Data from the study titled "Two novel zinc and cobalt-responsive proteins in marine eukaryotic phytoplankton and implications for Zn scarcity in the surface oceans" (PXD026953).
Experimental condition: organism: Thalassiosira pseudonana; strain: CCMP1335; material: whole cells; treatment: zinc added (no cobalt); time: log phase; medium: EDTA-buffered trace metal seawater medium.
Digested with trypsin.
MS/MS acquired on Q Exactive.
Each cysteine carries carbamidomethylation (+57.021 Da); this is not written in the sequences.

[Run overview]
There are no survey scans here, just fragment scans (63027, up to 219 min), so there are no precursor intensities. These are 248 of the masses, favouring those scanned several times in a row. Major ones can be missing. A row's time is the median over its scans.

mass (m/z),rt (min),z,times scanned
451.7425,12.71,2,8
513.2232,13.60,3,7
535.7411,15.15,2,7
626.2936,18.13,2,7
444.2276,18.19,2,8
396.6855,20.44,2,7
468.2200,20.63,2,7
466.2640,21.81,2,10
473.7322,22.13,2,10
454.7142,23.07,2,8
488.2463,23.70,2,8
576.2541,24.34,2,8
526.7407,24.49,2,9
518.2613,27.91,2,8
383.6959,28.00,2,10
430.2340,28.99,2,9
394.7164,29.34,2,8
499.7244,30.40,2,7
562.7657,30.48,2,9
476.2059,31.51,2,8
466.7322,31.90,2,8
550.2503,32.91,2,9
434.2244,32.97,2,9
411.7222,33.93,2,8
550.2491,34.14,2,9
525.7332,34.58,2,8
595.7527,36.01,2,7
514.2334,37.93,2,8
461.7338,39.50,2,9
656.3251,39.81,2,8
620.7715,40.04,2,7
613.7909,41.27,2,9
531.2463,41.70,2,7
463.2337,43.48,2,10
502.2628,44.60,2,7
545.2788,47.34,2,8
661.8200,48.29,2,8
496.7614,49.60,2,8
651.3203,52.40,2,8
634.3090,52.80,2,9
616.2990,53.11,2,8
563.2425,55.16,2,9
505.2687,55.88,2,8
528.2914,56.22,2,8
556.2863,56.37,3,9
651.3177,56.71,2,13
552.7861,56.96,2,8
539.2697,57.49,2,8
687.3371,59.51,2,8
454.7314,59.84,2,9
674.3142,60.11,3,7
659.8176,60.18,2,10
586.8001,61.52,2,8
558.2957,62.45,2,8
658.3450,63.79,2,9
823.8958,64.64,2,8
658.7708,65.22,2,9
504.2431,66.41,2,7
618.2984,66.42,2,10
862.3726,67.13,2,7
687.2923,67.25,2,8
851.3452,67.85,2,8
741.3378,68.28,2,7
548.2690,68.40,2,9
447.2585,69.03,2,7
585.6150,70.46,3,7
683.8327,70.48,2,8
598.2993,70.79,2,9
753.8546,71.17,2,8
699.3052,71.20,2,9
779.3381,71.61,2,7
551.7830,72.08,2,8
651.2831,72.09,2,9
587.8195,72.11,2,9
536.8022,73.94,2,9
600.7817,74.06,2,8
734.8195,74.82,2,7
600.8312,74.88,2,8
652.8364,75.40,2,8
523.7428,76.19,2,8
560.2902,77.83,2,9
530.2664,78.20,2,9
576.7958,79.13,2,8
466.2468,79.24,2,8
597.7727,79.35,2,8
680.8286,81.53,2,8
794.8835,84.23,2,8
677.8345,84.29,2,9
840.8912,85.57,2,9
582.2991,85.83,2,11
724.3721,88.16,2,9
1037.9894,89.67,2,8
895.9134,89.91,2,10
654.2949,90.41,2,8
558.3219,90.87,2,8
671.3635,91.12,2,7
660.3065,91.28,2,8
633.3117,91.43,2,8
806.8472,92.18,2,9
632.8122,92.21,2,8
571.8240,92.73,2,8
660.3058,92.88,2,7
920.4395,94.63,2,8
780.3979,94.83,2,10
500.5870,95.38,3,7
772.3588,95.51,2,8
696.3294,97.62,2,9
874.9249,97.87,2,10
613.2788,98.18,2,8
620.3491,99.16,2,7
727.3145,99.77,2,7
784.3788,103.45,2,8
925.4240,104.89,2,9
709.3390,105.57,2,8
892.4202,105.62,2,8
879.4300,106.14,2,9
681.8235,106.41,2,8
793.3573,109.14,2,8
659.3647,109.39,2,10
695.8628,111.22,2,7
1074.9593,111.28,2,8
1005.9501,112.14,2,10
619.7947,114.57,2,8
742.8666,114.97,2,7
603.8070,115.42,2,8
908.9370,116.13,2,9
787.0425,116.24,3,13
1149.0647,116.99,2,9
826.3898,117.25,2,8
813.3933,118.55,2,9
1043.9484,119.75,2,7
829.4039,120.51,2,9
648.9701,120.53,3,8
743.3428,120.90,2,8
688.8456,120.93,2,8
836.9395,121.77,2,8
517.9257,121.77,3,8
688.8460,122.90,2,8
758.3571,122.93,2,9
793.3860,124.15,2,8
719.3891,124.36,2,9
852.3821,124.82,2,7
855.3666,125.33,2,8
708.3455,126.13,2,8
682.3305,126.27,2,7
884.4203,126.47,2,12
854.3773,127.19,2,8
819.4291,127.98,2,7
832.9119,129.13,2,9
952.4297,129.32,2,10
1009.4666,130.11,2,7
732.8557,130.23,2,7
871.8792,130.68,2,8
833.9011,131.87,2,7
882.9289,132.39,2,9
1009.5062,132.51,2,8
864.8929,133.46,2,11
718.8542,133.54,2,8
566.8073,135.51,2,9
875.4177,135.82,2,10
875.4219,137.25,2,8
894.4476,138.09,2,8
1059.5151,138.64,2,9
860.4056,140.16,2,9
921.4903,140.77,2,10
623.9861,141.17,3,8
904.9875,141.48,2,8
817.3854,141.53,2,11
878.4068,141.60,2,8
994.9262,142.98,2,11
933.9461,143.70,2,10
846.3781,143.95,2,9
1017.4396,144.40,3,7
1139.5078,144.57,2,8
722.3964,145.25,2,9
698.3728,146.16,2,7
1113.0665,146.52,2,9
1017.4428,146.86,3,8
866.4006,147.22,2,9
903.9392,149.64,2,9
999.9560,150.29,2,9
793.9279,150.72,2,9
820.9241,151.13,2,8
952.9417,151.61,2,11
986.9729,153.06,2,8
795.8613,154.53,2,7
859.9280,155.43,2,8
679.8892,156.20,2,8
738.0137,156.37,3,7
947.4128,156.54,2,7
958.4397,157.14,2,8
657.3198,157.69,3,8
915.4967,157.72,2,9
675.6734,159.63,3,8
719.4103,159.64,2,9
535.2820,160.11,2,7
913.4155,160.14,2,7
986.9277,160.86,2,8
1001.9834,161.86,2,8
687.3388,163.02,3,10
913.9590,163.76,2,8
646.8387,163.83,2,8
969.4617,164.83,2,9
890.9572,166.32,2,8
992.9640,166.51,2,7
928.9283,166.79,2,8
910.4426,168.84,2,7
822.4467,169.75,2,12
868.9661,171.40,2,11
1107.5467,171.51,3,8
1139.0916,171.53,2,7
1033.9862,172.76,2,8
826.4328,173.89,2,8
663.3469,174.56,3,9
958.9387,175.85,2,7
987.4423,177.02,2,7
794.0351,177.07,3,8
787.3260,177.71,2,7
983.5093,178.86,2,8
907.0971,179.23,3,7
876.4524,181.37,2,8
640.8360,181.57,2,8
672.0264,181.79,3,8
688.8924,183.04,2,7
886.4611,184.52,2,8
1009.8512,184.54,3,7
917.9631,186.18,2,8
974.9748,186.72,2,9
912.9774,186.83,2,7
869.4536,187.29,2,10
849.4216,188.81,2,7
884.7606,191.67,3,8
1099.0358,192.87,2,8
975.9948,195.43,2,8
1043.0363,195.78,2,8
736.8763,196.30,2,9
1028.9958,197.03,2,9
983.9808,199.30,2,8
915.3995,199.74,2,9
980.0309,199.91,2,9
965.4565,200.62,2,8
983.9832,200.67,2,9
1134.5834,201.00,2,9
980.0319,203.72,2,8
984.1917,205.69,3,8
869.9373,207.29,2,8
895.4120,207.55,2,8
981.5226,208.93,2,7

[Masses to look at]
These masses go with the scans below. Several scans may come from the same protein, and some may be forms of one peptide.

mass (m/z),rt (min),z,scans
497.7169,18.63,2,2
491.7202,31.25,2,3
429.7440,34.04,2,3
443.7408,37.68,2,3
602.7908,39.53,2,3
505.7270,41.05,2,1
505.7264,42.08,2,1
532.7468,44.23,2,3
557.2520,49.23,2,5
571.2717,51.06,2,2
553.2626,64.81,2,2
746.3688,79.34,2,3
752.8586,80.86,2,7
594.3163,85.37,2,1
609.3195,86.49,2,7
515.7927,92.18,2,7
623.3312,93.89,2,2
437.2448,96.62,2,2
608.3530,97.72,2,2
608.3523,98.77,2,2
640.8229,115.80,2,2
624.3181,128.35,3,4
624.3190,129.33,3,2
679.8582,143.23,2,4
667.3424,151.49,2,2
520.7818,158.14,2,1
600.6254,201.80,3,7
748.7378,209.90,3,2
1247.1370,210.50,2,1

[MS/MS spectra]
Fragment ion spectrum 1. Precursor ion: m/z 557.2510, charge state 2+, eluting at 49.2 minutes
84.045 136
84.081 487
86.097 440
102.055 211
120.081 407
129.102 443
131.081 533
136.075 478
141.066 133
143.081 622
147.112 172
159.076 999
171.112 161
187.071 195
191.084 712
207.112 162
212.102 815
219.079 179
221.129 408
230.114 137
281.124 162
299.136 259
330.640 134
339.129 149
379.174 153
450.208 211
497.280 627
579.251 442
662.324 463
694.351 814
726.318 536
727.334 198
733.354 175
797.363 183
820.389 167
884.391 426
Proposed peptide: ASASAFEAGM[Oxidation]R
Assignment confidence: firm
Not ruled out: none
Interpreted peaks: immonium E-H2O = 84.045 | immonium E = 102.055 | immonium F = 120.081 | a2 = 131.081 | b2-H2O = 141.066 | b2 = 159.076 | b3-H2O = 212.102 | b3 = 230.114 | y5-H2O++ = 281.124 | b4-H2O = 299.136 | y3 = 379.174 | y4 = 450.208 | y5 = 579.251 | y6-CH4SO = 662.324 | y6 = 726.318 | y7 = 797.363 | y8-CH4SO = 820.389 | y8 = 884.391

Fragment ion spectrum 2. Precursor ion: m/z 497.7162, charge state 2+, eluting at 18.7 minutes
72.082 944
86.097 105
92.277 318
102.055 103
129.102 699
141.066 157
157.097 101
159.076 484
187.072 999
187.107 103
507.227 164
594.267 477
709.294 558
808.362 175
Proposed peptide: GEVDSACTR
Assignment confidence: firm
Not ruled out: none
Interpreted peaks: immonium V = 72.082 | immonium E = 102.055 | a2 = 159.076 | b2 = 187.072 | y5 = 594.267 | y6 = 709.294 | y7 = 808.362

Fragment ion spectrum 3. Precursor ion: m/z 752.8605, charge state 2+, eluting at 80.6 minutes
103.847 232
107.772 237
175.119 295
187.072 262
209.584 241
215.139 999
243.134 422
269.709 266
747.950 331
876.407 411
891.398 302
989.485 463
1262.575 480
Proposed peptide: LESGELTNEEIDR
Assignment confidence: good
Not ruled out: none
Interpreted peaks: y1 = 175.119 | GE internal = 187.072 | a2 = 215.139 | b2 = 243.134 | y7 = 876.407 | y8 = 989.485 | y11 = 1262.575

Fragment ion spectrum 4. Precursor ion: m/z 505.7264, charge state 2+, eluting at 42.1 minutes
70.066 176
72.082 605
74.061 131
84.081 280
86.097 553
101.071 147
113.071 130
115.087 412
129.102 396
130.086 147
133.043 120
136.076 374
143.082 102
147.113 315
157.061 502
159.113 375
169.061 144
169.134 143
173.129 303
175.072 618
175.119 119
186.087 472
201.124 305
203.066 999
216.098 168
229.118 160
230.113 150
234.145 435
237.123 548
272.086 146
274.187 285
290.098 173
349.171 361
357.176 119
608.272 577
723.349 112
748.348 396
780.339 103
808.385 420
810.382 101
Proposed peptide: SDSLCVDSK
Assignment confidence: firm
Not ruled out: none
Interpreted peaks: immonium V = 72.082 | immonium K-NH3 = 84.081 | immonium L/I = 86.097 | y1-H2O = 129.102 | y1-NH3 = 130.086 | immonium C(cam) = 133.043 | y1 = 147.113 | SL-CO internal = 173.129 | a2 = 175.072 | SL internal = 201.124 | b2 = 203.066 | y2 = 234.145 | b3-H2O = 272.086 | b3 = 290.098 | y3 = 349.171 | y5 = 608.272 | y7 = 808.385

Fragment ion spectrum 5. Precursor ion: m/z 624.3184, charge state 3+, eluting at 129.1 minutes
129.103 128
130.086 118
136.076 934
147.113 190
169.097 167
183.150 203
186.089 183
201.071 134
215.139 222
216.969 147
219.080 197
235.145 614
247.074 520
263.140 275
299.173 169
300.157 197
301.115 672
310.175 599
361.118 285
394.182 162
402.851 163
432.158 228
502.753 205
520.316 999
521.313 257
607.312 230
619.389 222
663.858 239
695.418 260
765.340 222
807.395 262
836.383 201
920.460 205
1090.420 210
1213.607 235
Proposed peptide: MDNAILAEEQHVPIYK
Assignment confidence: firm
Not ruled out: none
Interpreted peaks: y1-H2O = 129.103 | y1-NH3 = 130.086 | immonium Y = 136.076 | y1 = 147.113 | NA internal = 186.089 | a2 = 219.080 | b2 = 247.074 | NAI internal = 299.173 | DNA internal = 301.115 | y2 = 310.175 | b3 = 361.118 | b4 = 432.158 | y4 = 520.316 | y10++ = 607.312 | y5 = 619.389 | y11++ = 663.858 | y10 = 1213.607

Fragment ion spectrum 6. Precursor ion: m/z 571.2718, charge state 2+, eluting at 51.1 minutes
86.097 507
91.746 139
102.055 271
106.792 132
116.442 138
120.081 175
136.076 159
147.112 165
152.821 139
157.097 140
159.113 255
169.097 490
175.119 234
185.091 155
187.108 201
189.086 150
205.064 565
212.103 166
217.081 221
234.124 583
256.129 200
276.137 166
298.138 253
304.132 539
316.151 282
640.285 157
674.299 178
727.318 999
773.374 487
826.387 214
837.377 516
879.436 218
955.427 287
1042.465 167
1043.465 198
Proposed peptide: VSEVSCAAYR
Assignment confidence: good
Not ruled out: none
Interpreted peaks: immonium E = 102.055 | immonium Y = 136.076 | a2 = 159.113 | b2-H2O = 169.097 | y1 = 175.119 | b2 = 187.108 | b3-H2O = 298.138 | b3 = 316.151 | y5 = 640.285 | y6 = 727.318 | y7 = 826.387 | y8 = 955.427 | y9 = 1042.465 | y9 isotope = 1043.465

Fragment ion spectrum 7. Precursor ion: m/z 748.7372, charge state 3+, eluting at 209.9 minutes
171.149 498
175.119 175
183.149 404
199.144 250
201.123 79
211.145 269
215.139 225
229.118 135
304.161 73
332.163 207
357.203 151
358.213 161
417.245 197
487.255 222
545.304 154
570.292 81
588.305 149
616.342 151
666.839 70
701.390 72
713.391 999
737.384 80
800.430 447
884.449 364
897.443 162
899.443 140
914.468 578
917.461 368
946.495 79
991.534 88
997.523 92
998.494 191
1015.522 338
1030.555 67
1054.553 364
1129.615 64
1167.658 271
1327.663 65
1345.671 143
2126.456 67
Proposed peptide: VVPLFETLTDLTNSPAQLER as its M+1 isotope
Assignment confidence: firm
Not ruled out: none
Interpreted peaks: a2 = 171.149 | y1 = 175.119 | PL-CO internal = 183.149 | b2 = 199.144 | DL-CO internal = 201.123 | PL internal = 211.145 | TL internal = 215.139 | DL internal = 229.118 | y2 = 304.161 | y6++ = 357.203 | PLF internal = 358.213 | y3 = 417.245 | PLFE internal = 487.255 | y4 = 545.304 | PLFET internal = 588.305 | y5 = 616.342 | PLFETL internal = 701.390 | y6 = 713.391 | y7 = 800.430 | y8-NH3 = 897.443 | y8 = 914.468 | y9-NH3 = 998.494 | y9 = 1015.522

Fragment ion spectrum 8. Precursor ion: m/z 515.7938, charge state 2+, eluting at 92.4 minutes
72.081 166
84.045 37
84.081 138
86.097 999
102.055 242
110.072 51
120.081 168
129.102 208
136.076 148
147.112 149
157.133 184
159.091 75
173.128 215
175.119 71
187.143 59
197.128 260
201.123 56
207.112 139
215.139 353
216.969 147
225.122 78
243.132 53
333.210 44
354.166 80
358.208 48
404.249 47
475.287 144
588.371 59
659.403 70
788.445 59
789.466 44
Proposed peptide: ELEALAASVK
Assignment confidence: firm
Not ruled out: none
Interpreted peaks: immonium V = 72.081 | immonium E-H2O = 84.045 | immonium K-NH3 = 84.081 | immonium L/I = 86.097 | a1 = 102.055 | y1-H2O = 129.102 | y1 = 147.112 | a2 = 215.139 | b2-H2O = 225.122 | b2 = 243.132 | y3 = 333.210 | b3-H2O = 354.166 | y4 = 404.249 | y5 = 475.287 | y6 = 588.371 | y7 = 659.403 | y8 = 788.445

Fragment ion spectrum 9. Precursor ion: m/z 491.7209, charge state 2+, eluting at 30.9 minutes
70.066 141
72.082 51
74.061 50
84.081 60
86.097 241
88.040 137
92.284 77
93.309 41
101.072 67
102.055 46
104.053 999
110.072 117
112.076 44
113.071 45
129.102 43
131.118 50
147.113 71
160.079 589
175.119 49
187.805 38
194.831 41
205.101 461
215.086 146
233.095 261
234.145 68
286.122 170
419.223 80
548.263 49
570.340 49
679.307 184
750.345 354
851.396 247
Proposed peptide: MTAMENASK
Assignment confidence: firm
Not ruled out: none
Interpreted peaks: immonium T = 74.061 | immonium K-NH3 = 84.081 | immonium E = 102.055 | immonium M = 104.053 | y1-H2O = 129.102 | y1 = 147.113 | a2 = 205.101 | b2-H2O = 215.086 | b2 = 233.095 | y2 = 234.145 | b3-H2O = 286.122 | y4 = 419.223 | y5 = 548.263 | y6 = 679.307 | y7 = 750.345 | y8 = 851.396

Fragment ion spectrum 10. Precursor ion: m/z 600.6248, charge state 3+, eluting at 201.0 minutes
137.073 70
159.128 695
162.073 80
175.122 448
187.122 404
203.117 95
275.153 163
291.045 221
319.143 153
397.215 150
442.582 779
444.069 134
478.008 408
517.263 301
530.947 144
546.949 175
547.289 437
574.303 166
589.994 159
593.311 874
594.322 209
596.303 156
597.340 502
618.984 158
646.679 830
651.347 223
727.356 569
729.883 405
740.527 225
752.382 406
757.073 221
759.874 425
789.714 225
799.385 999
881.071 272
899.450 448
Proposed peptide: none found

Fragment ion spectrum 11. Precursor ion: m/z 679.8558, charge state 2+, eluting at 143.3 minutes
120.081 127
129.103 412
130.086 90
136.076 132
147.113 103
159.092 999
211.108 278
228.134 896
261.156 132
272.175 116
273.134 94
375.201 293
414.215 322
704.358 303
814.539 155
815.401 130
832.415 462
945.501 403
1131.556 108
Proposed peptide: LNWLQSELNNK
Assignment confidence: firm
Not ruled out: none
Interpreted peaks: y1-H2O = 129.103 | y1-NH3 = 130.086 | y1 = 147.113 | immonium W = 159.092 | b2-NH3 = 211.108 | b2 = 228.134 | y2 = 261.156 | y3 = 375.201 | b3 = 414.215 | y6 = 704.358 | y7 = 832.415 | y8 = 945.501

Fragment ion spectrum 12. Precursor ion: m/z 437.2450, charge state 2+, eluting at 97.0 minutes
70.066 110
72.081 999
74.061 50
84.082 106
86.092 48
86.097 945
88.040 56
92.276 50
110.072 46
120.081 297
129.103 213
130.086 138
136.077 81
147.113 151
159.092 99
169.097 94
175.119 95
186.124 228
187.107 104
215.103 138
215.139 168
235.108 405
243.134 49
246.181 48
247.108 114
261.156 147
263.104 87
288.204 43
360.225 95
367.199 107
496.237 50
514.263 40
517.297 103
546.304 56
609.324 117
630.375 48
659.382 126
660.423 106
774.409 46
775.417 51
Proposed peptide: VDLWVNK
Assignment confidence: firm
Not ruled out: none
Interpreted peaks: immonium V = 72.081 | immonium K-NH3 = 84.082 | immonium L/I = 86.097 | immonium D = 88.040 | y1-H2O = 129.103 | y1-NH3 = 130.086 | y1 = 147.113 | immonium W = 159.092 | a2 = 187.107 | b2 = 215.103 | y2 = 261.156 | y3 = 360.225 | b4 = 514.263 | y4 = 546.304 | y5 = 659.382 | y6 = 774.409

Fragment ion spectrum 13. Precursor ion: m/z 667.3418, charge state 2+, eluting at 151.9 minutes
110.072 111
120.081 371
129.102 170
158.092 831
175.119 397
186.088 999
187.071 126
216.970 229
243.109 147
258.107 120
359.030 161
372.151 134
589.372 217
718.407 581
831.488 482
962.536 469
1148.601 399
Proposed peptide: NAGEMIESLTLR
Assignment confidence: firm
Not ruled out: none
Interpreted peaks: a2 = 158.092 | y1 = 175.119 | b2 = 186.088 | GE internal = 187.071 | b3 = 243.109 | AGE internal = 258.107 | b4 = 372.151 | y5 = 589.372 | y6 = 718.407 | y7 = 831.488 | y8 = 962.536 | y10 = 1148.601

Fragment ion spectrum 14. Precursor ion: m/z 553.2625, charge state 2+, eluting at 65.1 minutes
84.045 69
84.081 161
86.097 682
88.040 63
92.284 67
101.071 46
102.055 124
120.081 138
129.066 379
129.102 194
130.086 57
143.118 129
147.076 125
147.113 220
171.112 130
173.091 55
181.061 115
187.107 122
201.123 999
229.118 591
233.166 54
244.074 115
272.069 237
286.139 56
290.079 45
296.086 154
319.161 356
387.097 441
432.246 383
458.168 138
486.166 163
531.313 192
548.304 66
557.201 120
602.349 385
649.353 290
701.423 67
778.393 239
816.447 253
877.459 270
Proposed peptide: ECDVAVIGDK
Assignment confidence: firm
Not ruled out: none
Interpreted peaks: immonium E-H2O = 84.045 | immonium K-NH3 = 84.081 | immonium L/I = 86.097 | immonium D = 88.040 | a1 = 102.055 | y1-H2O = 129.102 | y1-NH3 = 130.086 | VA-CO internal = 143.118 | y1 = 147.113 | VA internal = 171.112 | b2-H2O = 272.069 | DVA internal = 286.139 | b2 = 290.079 | y3 = 319.161 | b3-H2O = 387.097 | y4 = 432.246 | b4-H2O = 486.166 | y5 = 531.313 | b5-H2O = 557.201 | y6 = 602.349 | y7 = 701.423 | y8 = 816.447

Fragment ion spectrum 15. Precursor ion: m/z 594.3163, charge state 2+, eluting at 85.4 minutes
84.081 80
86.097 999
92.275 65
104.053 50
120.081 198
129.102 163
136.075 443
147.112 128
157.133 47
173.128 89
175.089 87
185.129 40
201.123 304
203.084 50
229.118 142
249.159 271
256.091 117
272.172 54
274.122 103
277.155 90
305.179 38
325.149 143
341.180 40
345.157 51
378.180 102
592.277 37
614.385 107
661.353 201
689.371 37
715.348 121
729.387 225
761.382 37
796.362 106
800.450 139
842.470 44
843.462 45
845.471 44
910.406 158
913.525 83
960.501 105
Proposed peptide: MAAAIAESVAPR as its M+1 isotope
Assignment confidence: fair
Not ruled out: none
Interpreted peaks: immonium L/I = 86.097 | immonium M = 104.053 | a2 = 175.089 | b2 = 203.084 | y2 = 272.172 | b3 = 274.122 | b4 = 345.157 | y7 = 729.387 | y8 = 842.470

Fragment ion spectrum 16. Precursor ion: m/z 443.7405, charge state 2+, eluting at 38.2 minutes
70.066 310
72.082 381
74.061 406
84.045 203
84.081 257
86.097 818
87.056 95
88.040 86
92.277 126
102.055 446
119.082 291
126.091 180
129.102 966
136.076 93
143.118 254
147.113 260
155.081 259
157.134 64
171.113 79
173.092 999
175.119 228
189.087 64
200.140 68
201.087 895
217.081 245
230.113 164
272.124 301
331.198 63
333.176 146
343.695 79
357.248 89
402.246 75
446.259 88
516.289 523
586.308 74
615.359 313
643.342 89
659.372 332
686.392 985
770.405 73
Proposed peptide: AEAVNNLR
Assignment confidence: firm
Not ruled out: none
Interpreted peaks: immonium V = 72.082 | immonium E-H2O = 84.045 | immonium L/I = 86.097 | immonium N = 87.056 | immonium E = 102.055 | AV-CO internal = 143.118 | AV internal = 171.113 | a2 = 173.092 | y1 = 175.119 | b2 = 201.087 | b3 = 272.124 | y3 = 402.246 | y4 = 516.289 | y5 = 615.359 | y6 = 686.392

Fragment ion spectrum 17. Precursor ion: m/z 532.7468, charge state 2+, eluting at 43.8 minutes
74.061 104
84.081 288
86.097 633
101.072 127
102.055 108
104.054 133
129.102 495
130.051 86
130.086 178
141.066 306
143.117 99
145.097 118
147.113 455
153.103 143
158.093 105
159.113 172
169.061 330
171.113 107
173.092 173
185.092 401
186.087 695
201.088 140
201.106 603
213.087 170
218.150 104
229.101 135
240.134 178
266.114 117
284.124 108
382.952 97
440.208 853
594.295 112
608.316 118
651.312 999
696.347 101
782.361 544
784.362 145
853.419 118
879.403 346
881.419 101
Proposed peptide: ANPMGGSTMAK
Assignment confidence: firm
Not ruled out: none
Interpreted peaks: immonium T = 74.061 | immonium K-NH3 = 84.081 | immonium M = 104.054 | y1-H2O = 129.102 | y1-NH3 = 130.086 | y1 = 147.113 | a2 = 158.093 | b2-NH3 = 169.061 | b2 = 186.087 | PM-CO internal = 201.106 | y2 = 218.150 | PM internal = 229.101 | b3-NH3 = 266.114 | y9++ = 440.208 | y6 = 594.295 | y7 = 651.312 | y8 = 782.361 | y9 = 879.403

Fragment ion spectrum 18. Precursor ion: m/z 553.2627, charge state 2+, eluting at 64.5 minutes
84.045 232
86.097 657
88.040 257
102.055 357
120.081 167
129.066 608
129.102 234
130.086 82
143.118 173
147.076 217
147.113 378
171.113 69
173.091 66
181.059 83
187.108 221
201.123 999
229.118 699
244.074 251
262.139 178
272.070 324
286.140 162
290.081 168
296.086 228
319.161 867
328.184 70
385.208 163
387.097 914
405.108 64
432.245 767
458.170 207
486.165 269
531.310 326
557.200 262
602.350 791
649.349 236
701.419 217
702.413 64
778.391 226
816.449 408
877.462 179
Same precursor as scan 14. Recurring here: scan 14's b2, y1, y3, y4, y5, y6, y7 and y8.
Proposed peptide: ECDVAVIGDK
Assignment confidence: firm
Not ruled out: none
Interpreted peaks: immonium E-H2O = 84.045 | immonium L/I = 86.097 | immonium D = 88.040 | a1 = 102.055 | y1-H2O = 129.102 | y1-NH3 = 130.086 | VA-CO internal = 143.118 | y1 = 147.113 | VA internal = 171.113 | y2 = 262.139 | b2-H2O = 272.070 | DVA internal = 286.140 | b2 = 290.081 | y3 = 319.161 | DVAV internal = 385.208 | b3-H2O = 387.097 | b3 = 405.108 | y4 = 432.245 | b4-H2O = 486.165 | y5 = 531.310 | b5-H2O = 557.200 | y6 = 602.350 | y7 = 701.419 | y8 = 816.449

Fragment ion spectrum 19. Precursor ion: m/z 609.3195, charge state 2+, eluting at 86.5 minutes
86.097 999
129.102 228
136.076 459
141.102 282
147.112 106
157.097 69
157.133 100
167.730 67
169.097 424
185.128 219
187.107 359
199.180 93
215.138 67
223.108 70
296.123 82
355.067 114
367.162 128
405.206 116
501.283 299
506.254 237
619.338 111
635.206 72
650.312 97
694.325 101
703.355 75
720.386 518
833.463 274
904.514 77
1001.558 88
Proposed peptide: ESPALTLTTER
Assignment confidence: firm
Not ruled out: none
Interpreted peaks: immonium L/I = 86.097 | PA-CO internal = 141.102 | AL-CO internal = 157.133 | PA internal = 169.097 | AL internal = 185.128 | LT internal = 215.138 | b3-H2O = 296.123 | b4-H2O = 367.162 | y3 = 405.206 | y9++ = 501.283 | y4 = 506.254 | y5 = 619.338 | y6-NH3 = 703.355 | y6 = 720.386 | y7 = 833.463 | y8 = 904.514 | y9 = 1001.558

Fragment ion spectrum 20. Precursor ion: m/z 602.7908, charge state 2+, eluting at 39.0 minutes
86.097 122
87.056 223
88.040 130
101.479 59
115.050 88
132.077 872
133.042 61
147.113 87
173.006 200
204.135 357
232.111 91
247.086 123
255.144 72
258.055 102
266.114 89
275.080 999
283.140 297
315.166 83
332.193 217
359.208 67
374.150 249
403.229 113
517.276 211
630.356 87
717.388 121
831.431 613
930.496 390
Proposed peptide: NCVNSLNAQGK
Assignment confidence: firm
Not ruled out: none
Interpreted peaks: immonium L/I = 86.097 | a1 = 87.056 | immonium C(cam) = 133.042 | y1 = 147.113 | y2 = 204.135 | a2 = 247.086 | b2-NH3 = 258.055 | b2 = 275.080 | y3-NH3 = 315.166 | y3 = 332.193 | b3 = 374.150 | y4 = 403.229 | y5 = 517.276 | y6 = 630.356 | y7 = 717.388 | y8 = 831.431 | y9 = 930.496

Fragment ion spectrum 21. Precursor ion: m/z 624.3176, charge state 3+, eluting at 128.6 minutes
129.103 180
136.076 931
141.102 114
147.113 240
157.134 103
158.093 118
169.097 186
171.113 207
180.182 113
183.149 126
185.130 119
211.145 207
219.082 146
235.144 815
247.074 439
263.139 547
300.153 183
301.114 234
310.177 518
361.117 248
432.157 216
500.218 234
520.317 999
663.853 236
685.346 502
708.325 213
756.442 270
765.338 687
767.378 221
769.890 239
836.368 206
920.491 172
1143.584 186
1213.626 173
The same precursor as scan 5. Recurring here: scan 5's b2, b3, b4, y1, y2, y4, y10 and y11++.
Proposed peptide: MDNAILAEEQHVPIYK
Assignment confidence: firm
Not ruled out: none
Interpreted peaks: y1-H2O = 129.103 | immonium Y = 136.076 | y1 = 147.113 | AI-CO internal = 157.134 | PI-CO internal = 183.149 | AI internal = 185.130 | PI internal = 211.145 | a2 = 219.082 | b2 = 247.074 | DNA internal = 301.114 | y2 = 310.177 | b3 = 361.117 | b4 = 432.157 | y4 = 520.317 | y11++ = 663.853 | y6 = 756.442 | y10 = 1213.626

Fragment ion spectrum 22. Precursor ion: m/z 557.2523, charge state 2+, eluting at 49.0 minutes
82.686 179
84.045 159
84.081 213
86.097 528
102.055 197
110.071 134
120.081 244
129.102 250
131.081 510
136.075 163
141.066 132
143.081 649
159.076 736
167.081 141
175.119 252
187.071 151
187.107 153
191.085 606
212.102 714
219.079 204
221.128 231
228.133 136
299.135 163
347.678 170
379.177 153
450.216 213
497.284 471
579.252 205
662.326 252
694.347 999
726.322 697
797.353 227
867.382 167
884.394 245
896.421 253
The same precursor as scan 1 and at about the same time. Shared peaks include scan 1's b2, y3, y4, y5, y6, y7 and y8.
Proposed peptide: ASASAFEAGM[Oxidation]R
Assignment confidence: firm
Not ruled out: none
Interpreted peaks: immonium E-H2O = 84.045 | immonium E = 102.055 | immonium F = 120.081 | a2 = 131.081 | b2-H2O = 141.066 | b2 = 159.076 | y1 = 175.119 | b3-H2O = 212.102 | b4-H2O = 299.135 | y3 = 379.177 | y4 = 450.216 | y5 = 579.252 | y6-CH4SO = 662.326 | y6 = 726.322 | y7 = 797.353 | y8-NH3 = 867.382 | y8 = 884.394

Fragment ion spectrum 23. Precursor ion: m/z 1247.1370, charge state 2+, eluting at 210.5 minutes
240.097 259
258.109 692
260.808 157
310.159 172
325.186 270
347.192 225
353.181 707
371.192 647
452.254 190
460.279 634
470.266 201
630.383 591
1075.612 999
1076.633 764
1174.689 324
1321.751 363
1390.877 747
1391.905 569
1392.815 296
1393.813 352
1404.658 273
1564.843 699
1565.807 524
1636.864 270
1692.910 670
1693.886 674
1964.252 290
Proposed peptide: EQLVDTNGAGDAFVGGFLAGLLAEK as its M+1 isotope
Assignment confidence: good
Not ruled out: EQLVDTN[Deamidated]GAGDAFVGGFLAGLLAEK - speculative
Interpreted peaks (first sequence): b2-H2O = 240.097 | b2 = 258.109 | y3 = 347.192 | b3-H2O = 353.181 | b3 = 371.192 | b4-H2O = 452.254 | y4 = 460.279 | b4 = 470.266 | y6 = 630.383 | y11 = 1075.612 | y12 = 1174.689 | y13 = 1321.751 | y14 = 1392.815 | y14 isotope = 1393.813 | y16 = 1564.843 | y18 = 1692.910

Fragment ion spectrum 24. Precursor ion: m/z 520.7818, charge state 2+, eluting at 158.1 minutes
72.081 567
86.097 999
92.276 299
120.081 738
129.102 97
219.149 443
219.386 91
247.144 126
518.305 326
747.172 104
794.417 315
Proposed peptide: VFFEPVFR
Assignment confidence: tentative
Not ruled out: none
Interpreted peaks: immonium V = 72.081 | immonium F = 120.081 | a2 = 219.149 | b2 = 247.144 | y4 = 518.305 | y6 = 794.417

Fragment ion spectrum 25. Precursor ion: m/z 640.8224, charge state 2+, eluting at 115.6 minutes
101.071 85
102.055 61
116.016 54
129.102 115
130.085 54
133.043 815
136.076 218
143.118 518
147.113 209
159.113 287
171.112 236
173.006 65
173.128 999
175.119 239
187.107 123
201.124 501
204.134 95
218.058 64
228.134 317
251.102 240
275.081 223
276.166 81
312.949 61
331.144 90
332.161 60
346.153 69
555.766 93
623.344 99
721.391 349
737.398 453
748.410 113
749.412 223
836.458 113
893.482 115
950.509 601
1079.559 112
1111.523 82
Proposed peptide: GLCGGVNSFITR
Assignment confidence: firm
Not ruled out: none
Interpreted peaks: immonium C(cam) = 133.043 | a2 = 143.118 | b2 = 171.112 | y1 = 175.119 | CGG internal = 275.081 | y2 = 276.166 | b3 = 331.144 | y10++ = 555.766 | y5 = 623.344 | y6 = 737.398 | y7 = 836.458 | y8 = 893.482 | y9 = 950.509

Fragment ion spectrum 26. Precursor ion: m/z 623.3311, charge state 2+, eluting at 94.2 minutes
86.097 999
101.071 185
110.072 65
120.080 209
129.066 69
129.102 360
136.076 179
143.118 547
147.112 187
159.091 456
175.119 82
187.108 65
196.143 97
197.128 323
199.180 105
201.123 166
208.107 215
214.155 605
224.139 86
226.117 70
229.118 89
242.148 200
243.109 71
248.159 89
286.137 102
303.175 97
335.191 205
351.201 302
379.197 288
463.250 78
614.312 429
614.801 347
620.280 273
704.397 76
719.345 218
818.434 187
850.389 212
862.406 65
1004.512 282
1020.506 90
Proposed peptide: QIWNQIQSTK
Assignment confidence: firm
Not ruled out: none
Interpreted peaks: immonium L/I = 86.097 | a1 = 101.071 | y1-H2O = 129.102 | y1 = 147.112 | immonium W = 159.091 | a2 = 214.155 | b2-H2O = 224.139 | b2 = 242.148 | NQ internal = 243.109 | y2 = 248.159 | y3 = 335.191 | y4 = 463.250 | y6 = 704.397 | y7 = 818.434 | y8 = 1004.512

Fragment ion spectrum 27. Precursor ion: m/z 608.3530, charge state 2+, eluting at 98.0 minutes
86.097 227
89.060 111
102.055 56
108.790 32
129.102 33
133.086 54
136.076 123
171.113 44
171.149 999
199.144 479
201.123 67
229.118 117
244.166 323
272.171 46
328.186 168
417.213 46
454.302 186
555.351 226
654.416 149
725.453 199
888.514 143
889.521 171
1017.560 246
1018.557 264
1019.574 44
Proposed peptide: VVEYAVTPLPK
Assignment confidence: firm
Not ruled out: none
Interpreted peaks: immonium L/I = 86.097 | immonium E = 102.055 | y1-H2O = 129.102 | immonium Y = 136.076 | AV internal = 171.113 | a2 = 171.149 | b2 = 199.144 | VT internal = 201.123 | VE internal = 229.118 | y2 = 244.166 | b3 = 328.186 | y4 = 454.302 | y5 = 555.351 | y6 = 654.416 | y7 = 725.453 | y8 = 888.514 | y9 = 1017.560 | y9 isotope = 1018.557

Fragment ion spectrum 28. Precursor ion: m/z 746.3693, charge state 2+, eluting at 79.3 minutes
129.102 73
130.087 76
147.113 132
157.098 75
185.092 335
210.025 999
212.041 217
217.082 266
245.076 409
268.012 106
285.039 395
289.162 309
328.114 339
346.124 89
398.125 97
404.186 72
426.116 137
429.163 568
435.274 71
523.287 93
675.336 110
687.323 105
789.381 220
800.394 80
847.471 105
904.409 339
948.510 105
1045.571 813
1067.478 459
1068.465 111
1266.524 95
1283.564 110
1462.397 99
Proposed peptide: DETTPTGTCAVLVK
Assignment confidence: good
Not ruled out: none
Interpreted peaks: y1-H2O = 129.102 | y1-NH3 = 130.087 | y1 = 147.113 | a2 = 217.082 | b2 = 245.076 | b3-H2O = 328.114 | b3 = 346.124 | b4-H2O = 429.163 | y10++ = 523.287 | y8 = 847.471 | y9 = 948.510 | y10 = 1045.571

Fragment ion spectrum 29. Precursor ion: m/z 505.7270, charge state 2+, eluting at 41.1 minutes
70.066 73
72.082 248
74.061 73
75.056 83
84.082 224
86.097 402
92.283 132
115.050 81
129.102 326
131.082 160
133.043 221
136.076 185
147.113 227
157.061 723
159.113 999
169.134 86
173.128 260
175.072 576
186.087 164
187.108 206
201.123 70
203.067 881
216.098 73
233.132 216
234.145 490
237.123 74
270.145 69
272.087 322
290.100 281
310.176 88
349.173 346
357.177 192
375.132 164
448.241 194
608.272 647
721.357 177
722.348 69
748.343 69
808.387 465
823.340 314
The same precursor as scan 4. The peaks in common include scan 4's b2, b3, y1, y2, y3, y5 and y7.
Proposed peptide: SDSLCVDSK
Assignment confidence: firm
Not ruled out: none
Interpreted peaks: immonium V = 72.082 | immonium K-NH3 = 84.082 | immonium L/I = 86.097 | y1-H2O = 129.102 | immonium C(cam) = 133.043 | y1 = 147.113 | SL-CO internal = 173.128 | a2 = 175.072 | SL internal = 201.123 | b2 = 203.067 | y2 = 234.145 | b3-H2O = 272.087 | b3 = 290.100 | y3 = 349.173 | CVD internal = 375.132 | y4 = 448.241 | y5 = 608.272 | y6 = 721.357 | y7 = 808.387

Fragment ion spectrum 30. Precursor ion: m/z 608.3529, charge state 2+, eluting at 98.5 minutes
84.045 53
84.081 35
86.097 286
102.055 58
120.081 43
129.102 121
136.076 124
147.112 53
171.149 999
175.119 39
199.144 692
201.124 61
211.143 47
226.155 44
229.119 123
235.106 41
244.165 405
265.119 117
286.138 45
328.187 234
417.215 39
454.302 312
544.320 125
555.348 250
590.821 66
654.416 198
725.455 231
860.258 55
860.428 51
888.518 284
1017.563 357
The same precursor as scan 27. Shared peaks include scan 27's b3, y2, y4, y5, y6, y7, y8 and y9.
Proposed peptide: VVEYAVTPLPK
Assignment confidence: firm
Not ruled out: none
Interpreted peaks: immonium E-H2O = 84.045 | immonium K-NH3 = 84.081 | immonium L/I = 86.097 | immonium E = 102.055 | y1-H2O = 129.102 | immonium Y = 136.076 | y1 = 147.112 | a2 = 171.149 | b2 = 199.144 | VT internal = 201.124 | PL internal = 211.143 | y2-H2O = 226.155 | VE internal = 229.119 | YA internal = 235.106 | y2 = 244.165 | b3 = 328.187 | y4 = 454.302 | y5 = 555.348 | y6 = 654.416 | y7 = 725.455 | y8 = 888.518 | y9 = 1017.563

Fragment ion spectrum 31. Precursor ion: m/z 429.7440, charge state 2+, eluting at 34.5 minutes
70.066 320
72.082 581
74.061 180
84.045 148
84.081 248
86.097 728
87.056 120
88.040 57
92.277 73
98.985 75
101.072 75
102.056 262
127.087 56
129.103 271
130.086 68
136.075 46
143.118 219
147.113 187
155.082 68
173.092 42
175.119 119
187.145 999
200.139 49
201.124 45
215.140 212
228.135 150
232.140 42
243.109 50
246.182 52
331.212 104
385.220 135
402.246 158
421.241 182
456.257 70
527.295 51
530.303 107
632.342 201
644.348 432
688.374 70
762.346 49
Proposed peptide: TLNQAVGR
Assignment confidence: firm
Not ruled out: none
Interpreted peaks: immonium V = 72.082 | a1 = 74.061 | immonium Q-NH3 = 84.045 | immonium L/I = 86.097 | immonium N = 87.056 | immonium Q = 101.072 | y1 = 175.119 | a2 = 187.145 | LN-CO internal = 200.139 | b2 = 215.140 | LN internal = 228.135 | y2 = 232.140 | NQ internal = 243.109 | y3 = 331.212 | y4-NH3 = 385.220 | y4 = 402.246 | y5 = 530.303 | y6 = 644.348

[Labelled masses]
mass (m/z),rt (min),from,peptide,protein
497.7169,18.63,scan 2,GEVDSACTR,Peptidase M10 metallopeptidase domain-containing protein (B8C1M7)
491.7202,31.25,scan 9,MTAMENASK,"ATP synthase subunit gamma, mitochondrial (B8C1R6)"
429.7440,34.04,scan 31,TLNQAVGR,IDH1
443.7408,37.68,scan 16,AEAVNNLR,PEPC1
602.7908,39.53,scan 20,NCVNSLNAQGK,"ATP synthase subunit gamma, mitochondrial (B8C1R6)"
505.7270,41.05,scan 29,SDSLCVDSK,WSC domain-containing protein (B8C6H6)
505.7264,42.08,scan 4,SDSLCVDSK,WSC domain-containing protein (B8C6H6)
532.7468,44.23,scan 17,ANPMGGSTMAK,RS23
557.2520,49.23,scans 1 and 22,ASASAFEAGM[Oxidation]R,Limiting CO2-inducible protein B/C beta carbonyic anhydrase domain-containing protein (B8BPY6)
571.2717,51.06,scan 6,VSEVSCAAYR,PEPC1
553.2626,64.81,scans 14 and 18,ECDVAVIGDK,"ATP synthase subunit gamma, mitochondrial (B8C1R6)"
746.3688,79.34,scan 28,DETTPTGTCAVLVK,AK2
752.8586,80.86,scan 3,LESGELTNEEIDR,Uncharacterized protein (B8CC95)
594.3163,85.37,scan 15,MAAAIAESVAPR as its M+1 isotope (uncertain),"Chalcone isomerase domain-containing protein (B8BQE2), if the peptide is right"
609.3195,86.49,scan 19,ESPALTLTTER,Peptidase M10 metallopeptidase domain-containing protein (B8C1M7)
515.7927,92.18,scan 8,ELEALAASVK,PEPC1
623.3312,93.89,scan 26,QIWNQIQSTK,"ATP synthase subunit gamma, mitochondrial (B8C1R6)"
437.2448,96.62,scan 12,VDLWVNK,Transmembrane 9 superfamily member (B8C415)
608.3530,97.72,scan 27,VVEYAVTPLPK,AK2
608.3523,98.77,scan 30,VVEYAVTPLPK,AK2
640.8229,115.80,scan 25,GLCGGVNSFITR,"ATP synthase subunit gamma, mitochondrial (B8C1R6)"
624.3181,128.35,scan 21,MDNAILAEEQHVPIYK,AK2
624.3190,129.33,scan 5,MDNAILAEEQHVPIYK,AK2
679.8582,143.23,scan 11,LNWLQSELNNK,PEPC1
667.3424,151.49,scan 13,NAGEMIESLTLR,"ATP synthase subunit gamma, mitochondrial (B8C1R6)"
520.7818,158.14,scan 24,VFFEPVFR (uncertain),"IDH1, if the peptide is right"
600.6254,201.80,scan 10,unassigned,-
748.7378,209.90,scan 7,VVPLFETLTDLTNSPAQLER as its M+1 isotope,PEPC1
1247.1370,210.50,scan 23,EQLVDTNGAGDAFVGGFLAGLLAEK as its M+1 isotope,AK2

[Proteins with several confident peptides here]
- Scans 2 and 19: 2 peptides of Peptidase M10 metallopeptidase domain-containing protein (THAPSDRAFT_4985, B8C1M7, Thalassiosira pseudonana). These scans cover residues 114-133 of its 273 residues.
- Scans 5, 21, 23, 27, 28 and 30: 4 peptides of Adenosine kinase (AK2, B8C871, Thalassiosira pseudonana). These scans cover residues 26-41, 108-121 and 270-305 of its 337 residues.
- Scans 6, 7, 8, 11 and 16: 5 peptides of phosphoenolpyruvate carboxylase (PEPC1, W8VKT0, Thalassiosira pseudonana). These scans cover residues 172-179, 299-308, 450-460, 534-553 and 694-703 of its 925 residues.
- Scans 9, 13, 14, 18, 20, 25 and 26: 6 peptides of ATP synthase subunit gamma, mitochondrial (THAPSDRAFT_5026, B8C1R6, Thalassiosira pseudonana). These scans cover residues 6-15, 81-92, 96-116 and 237-257 of its 282 residues.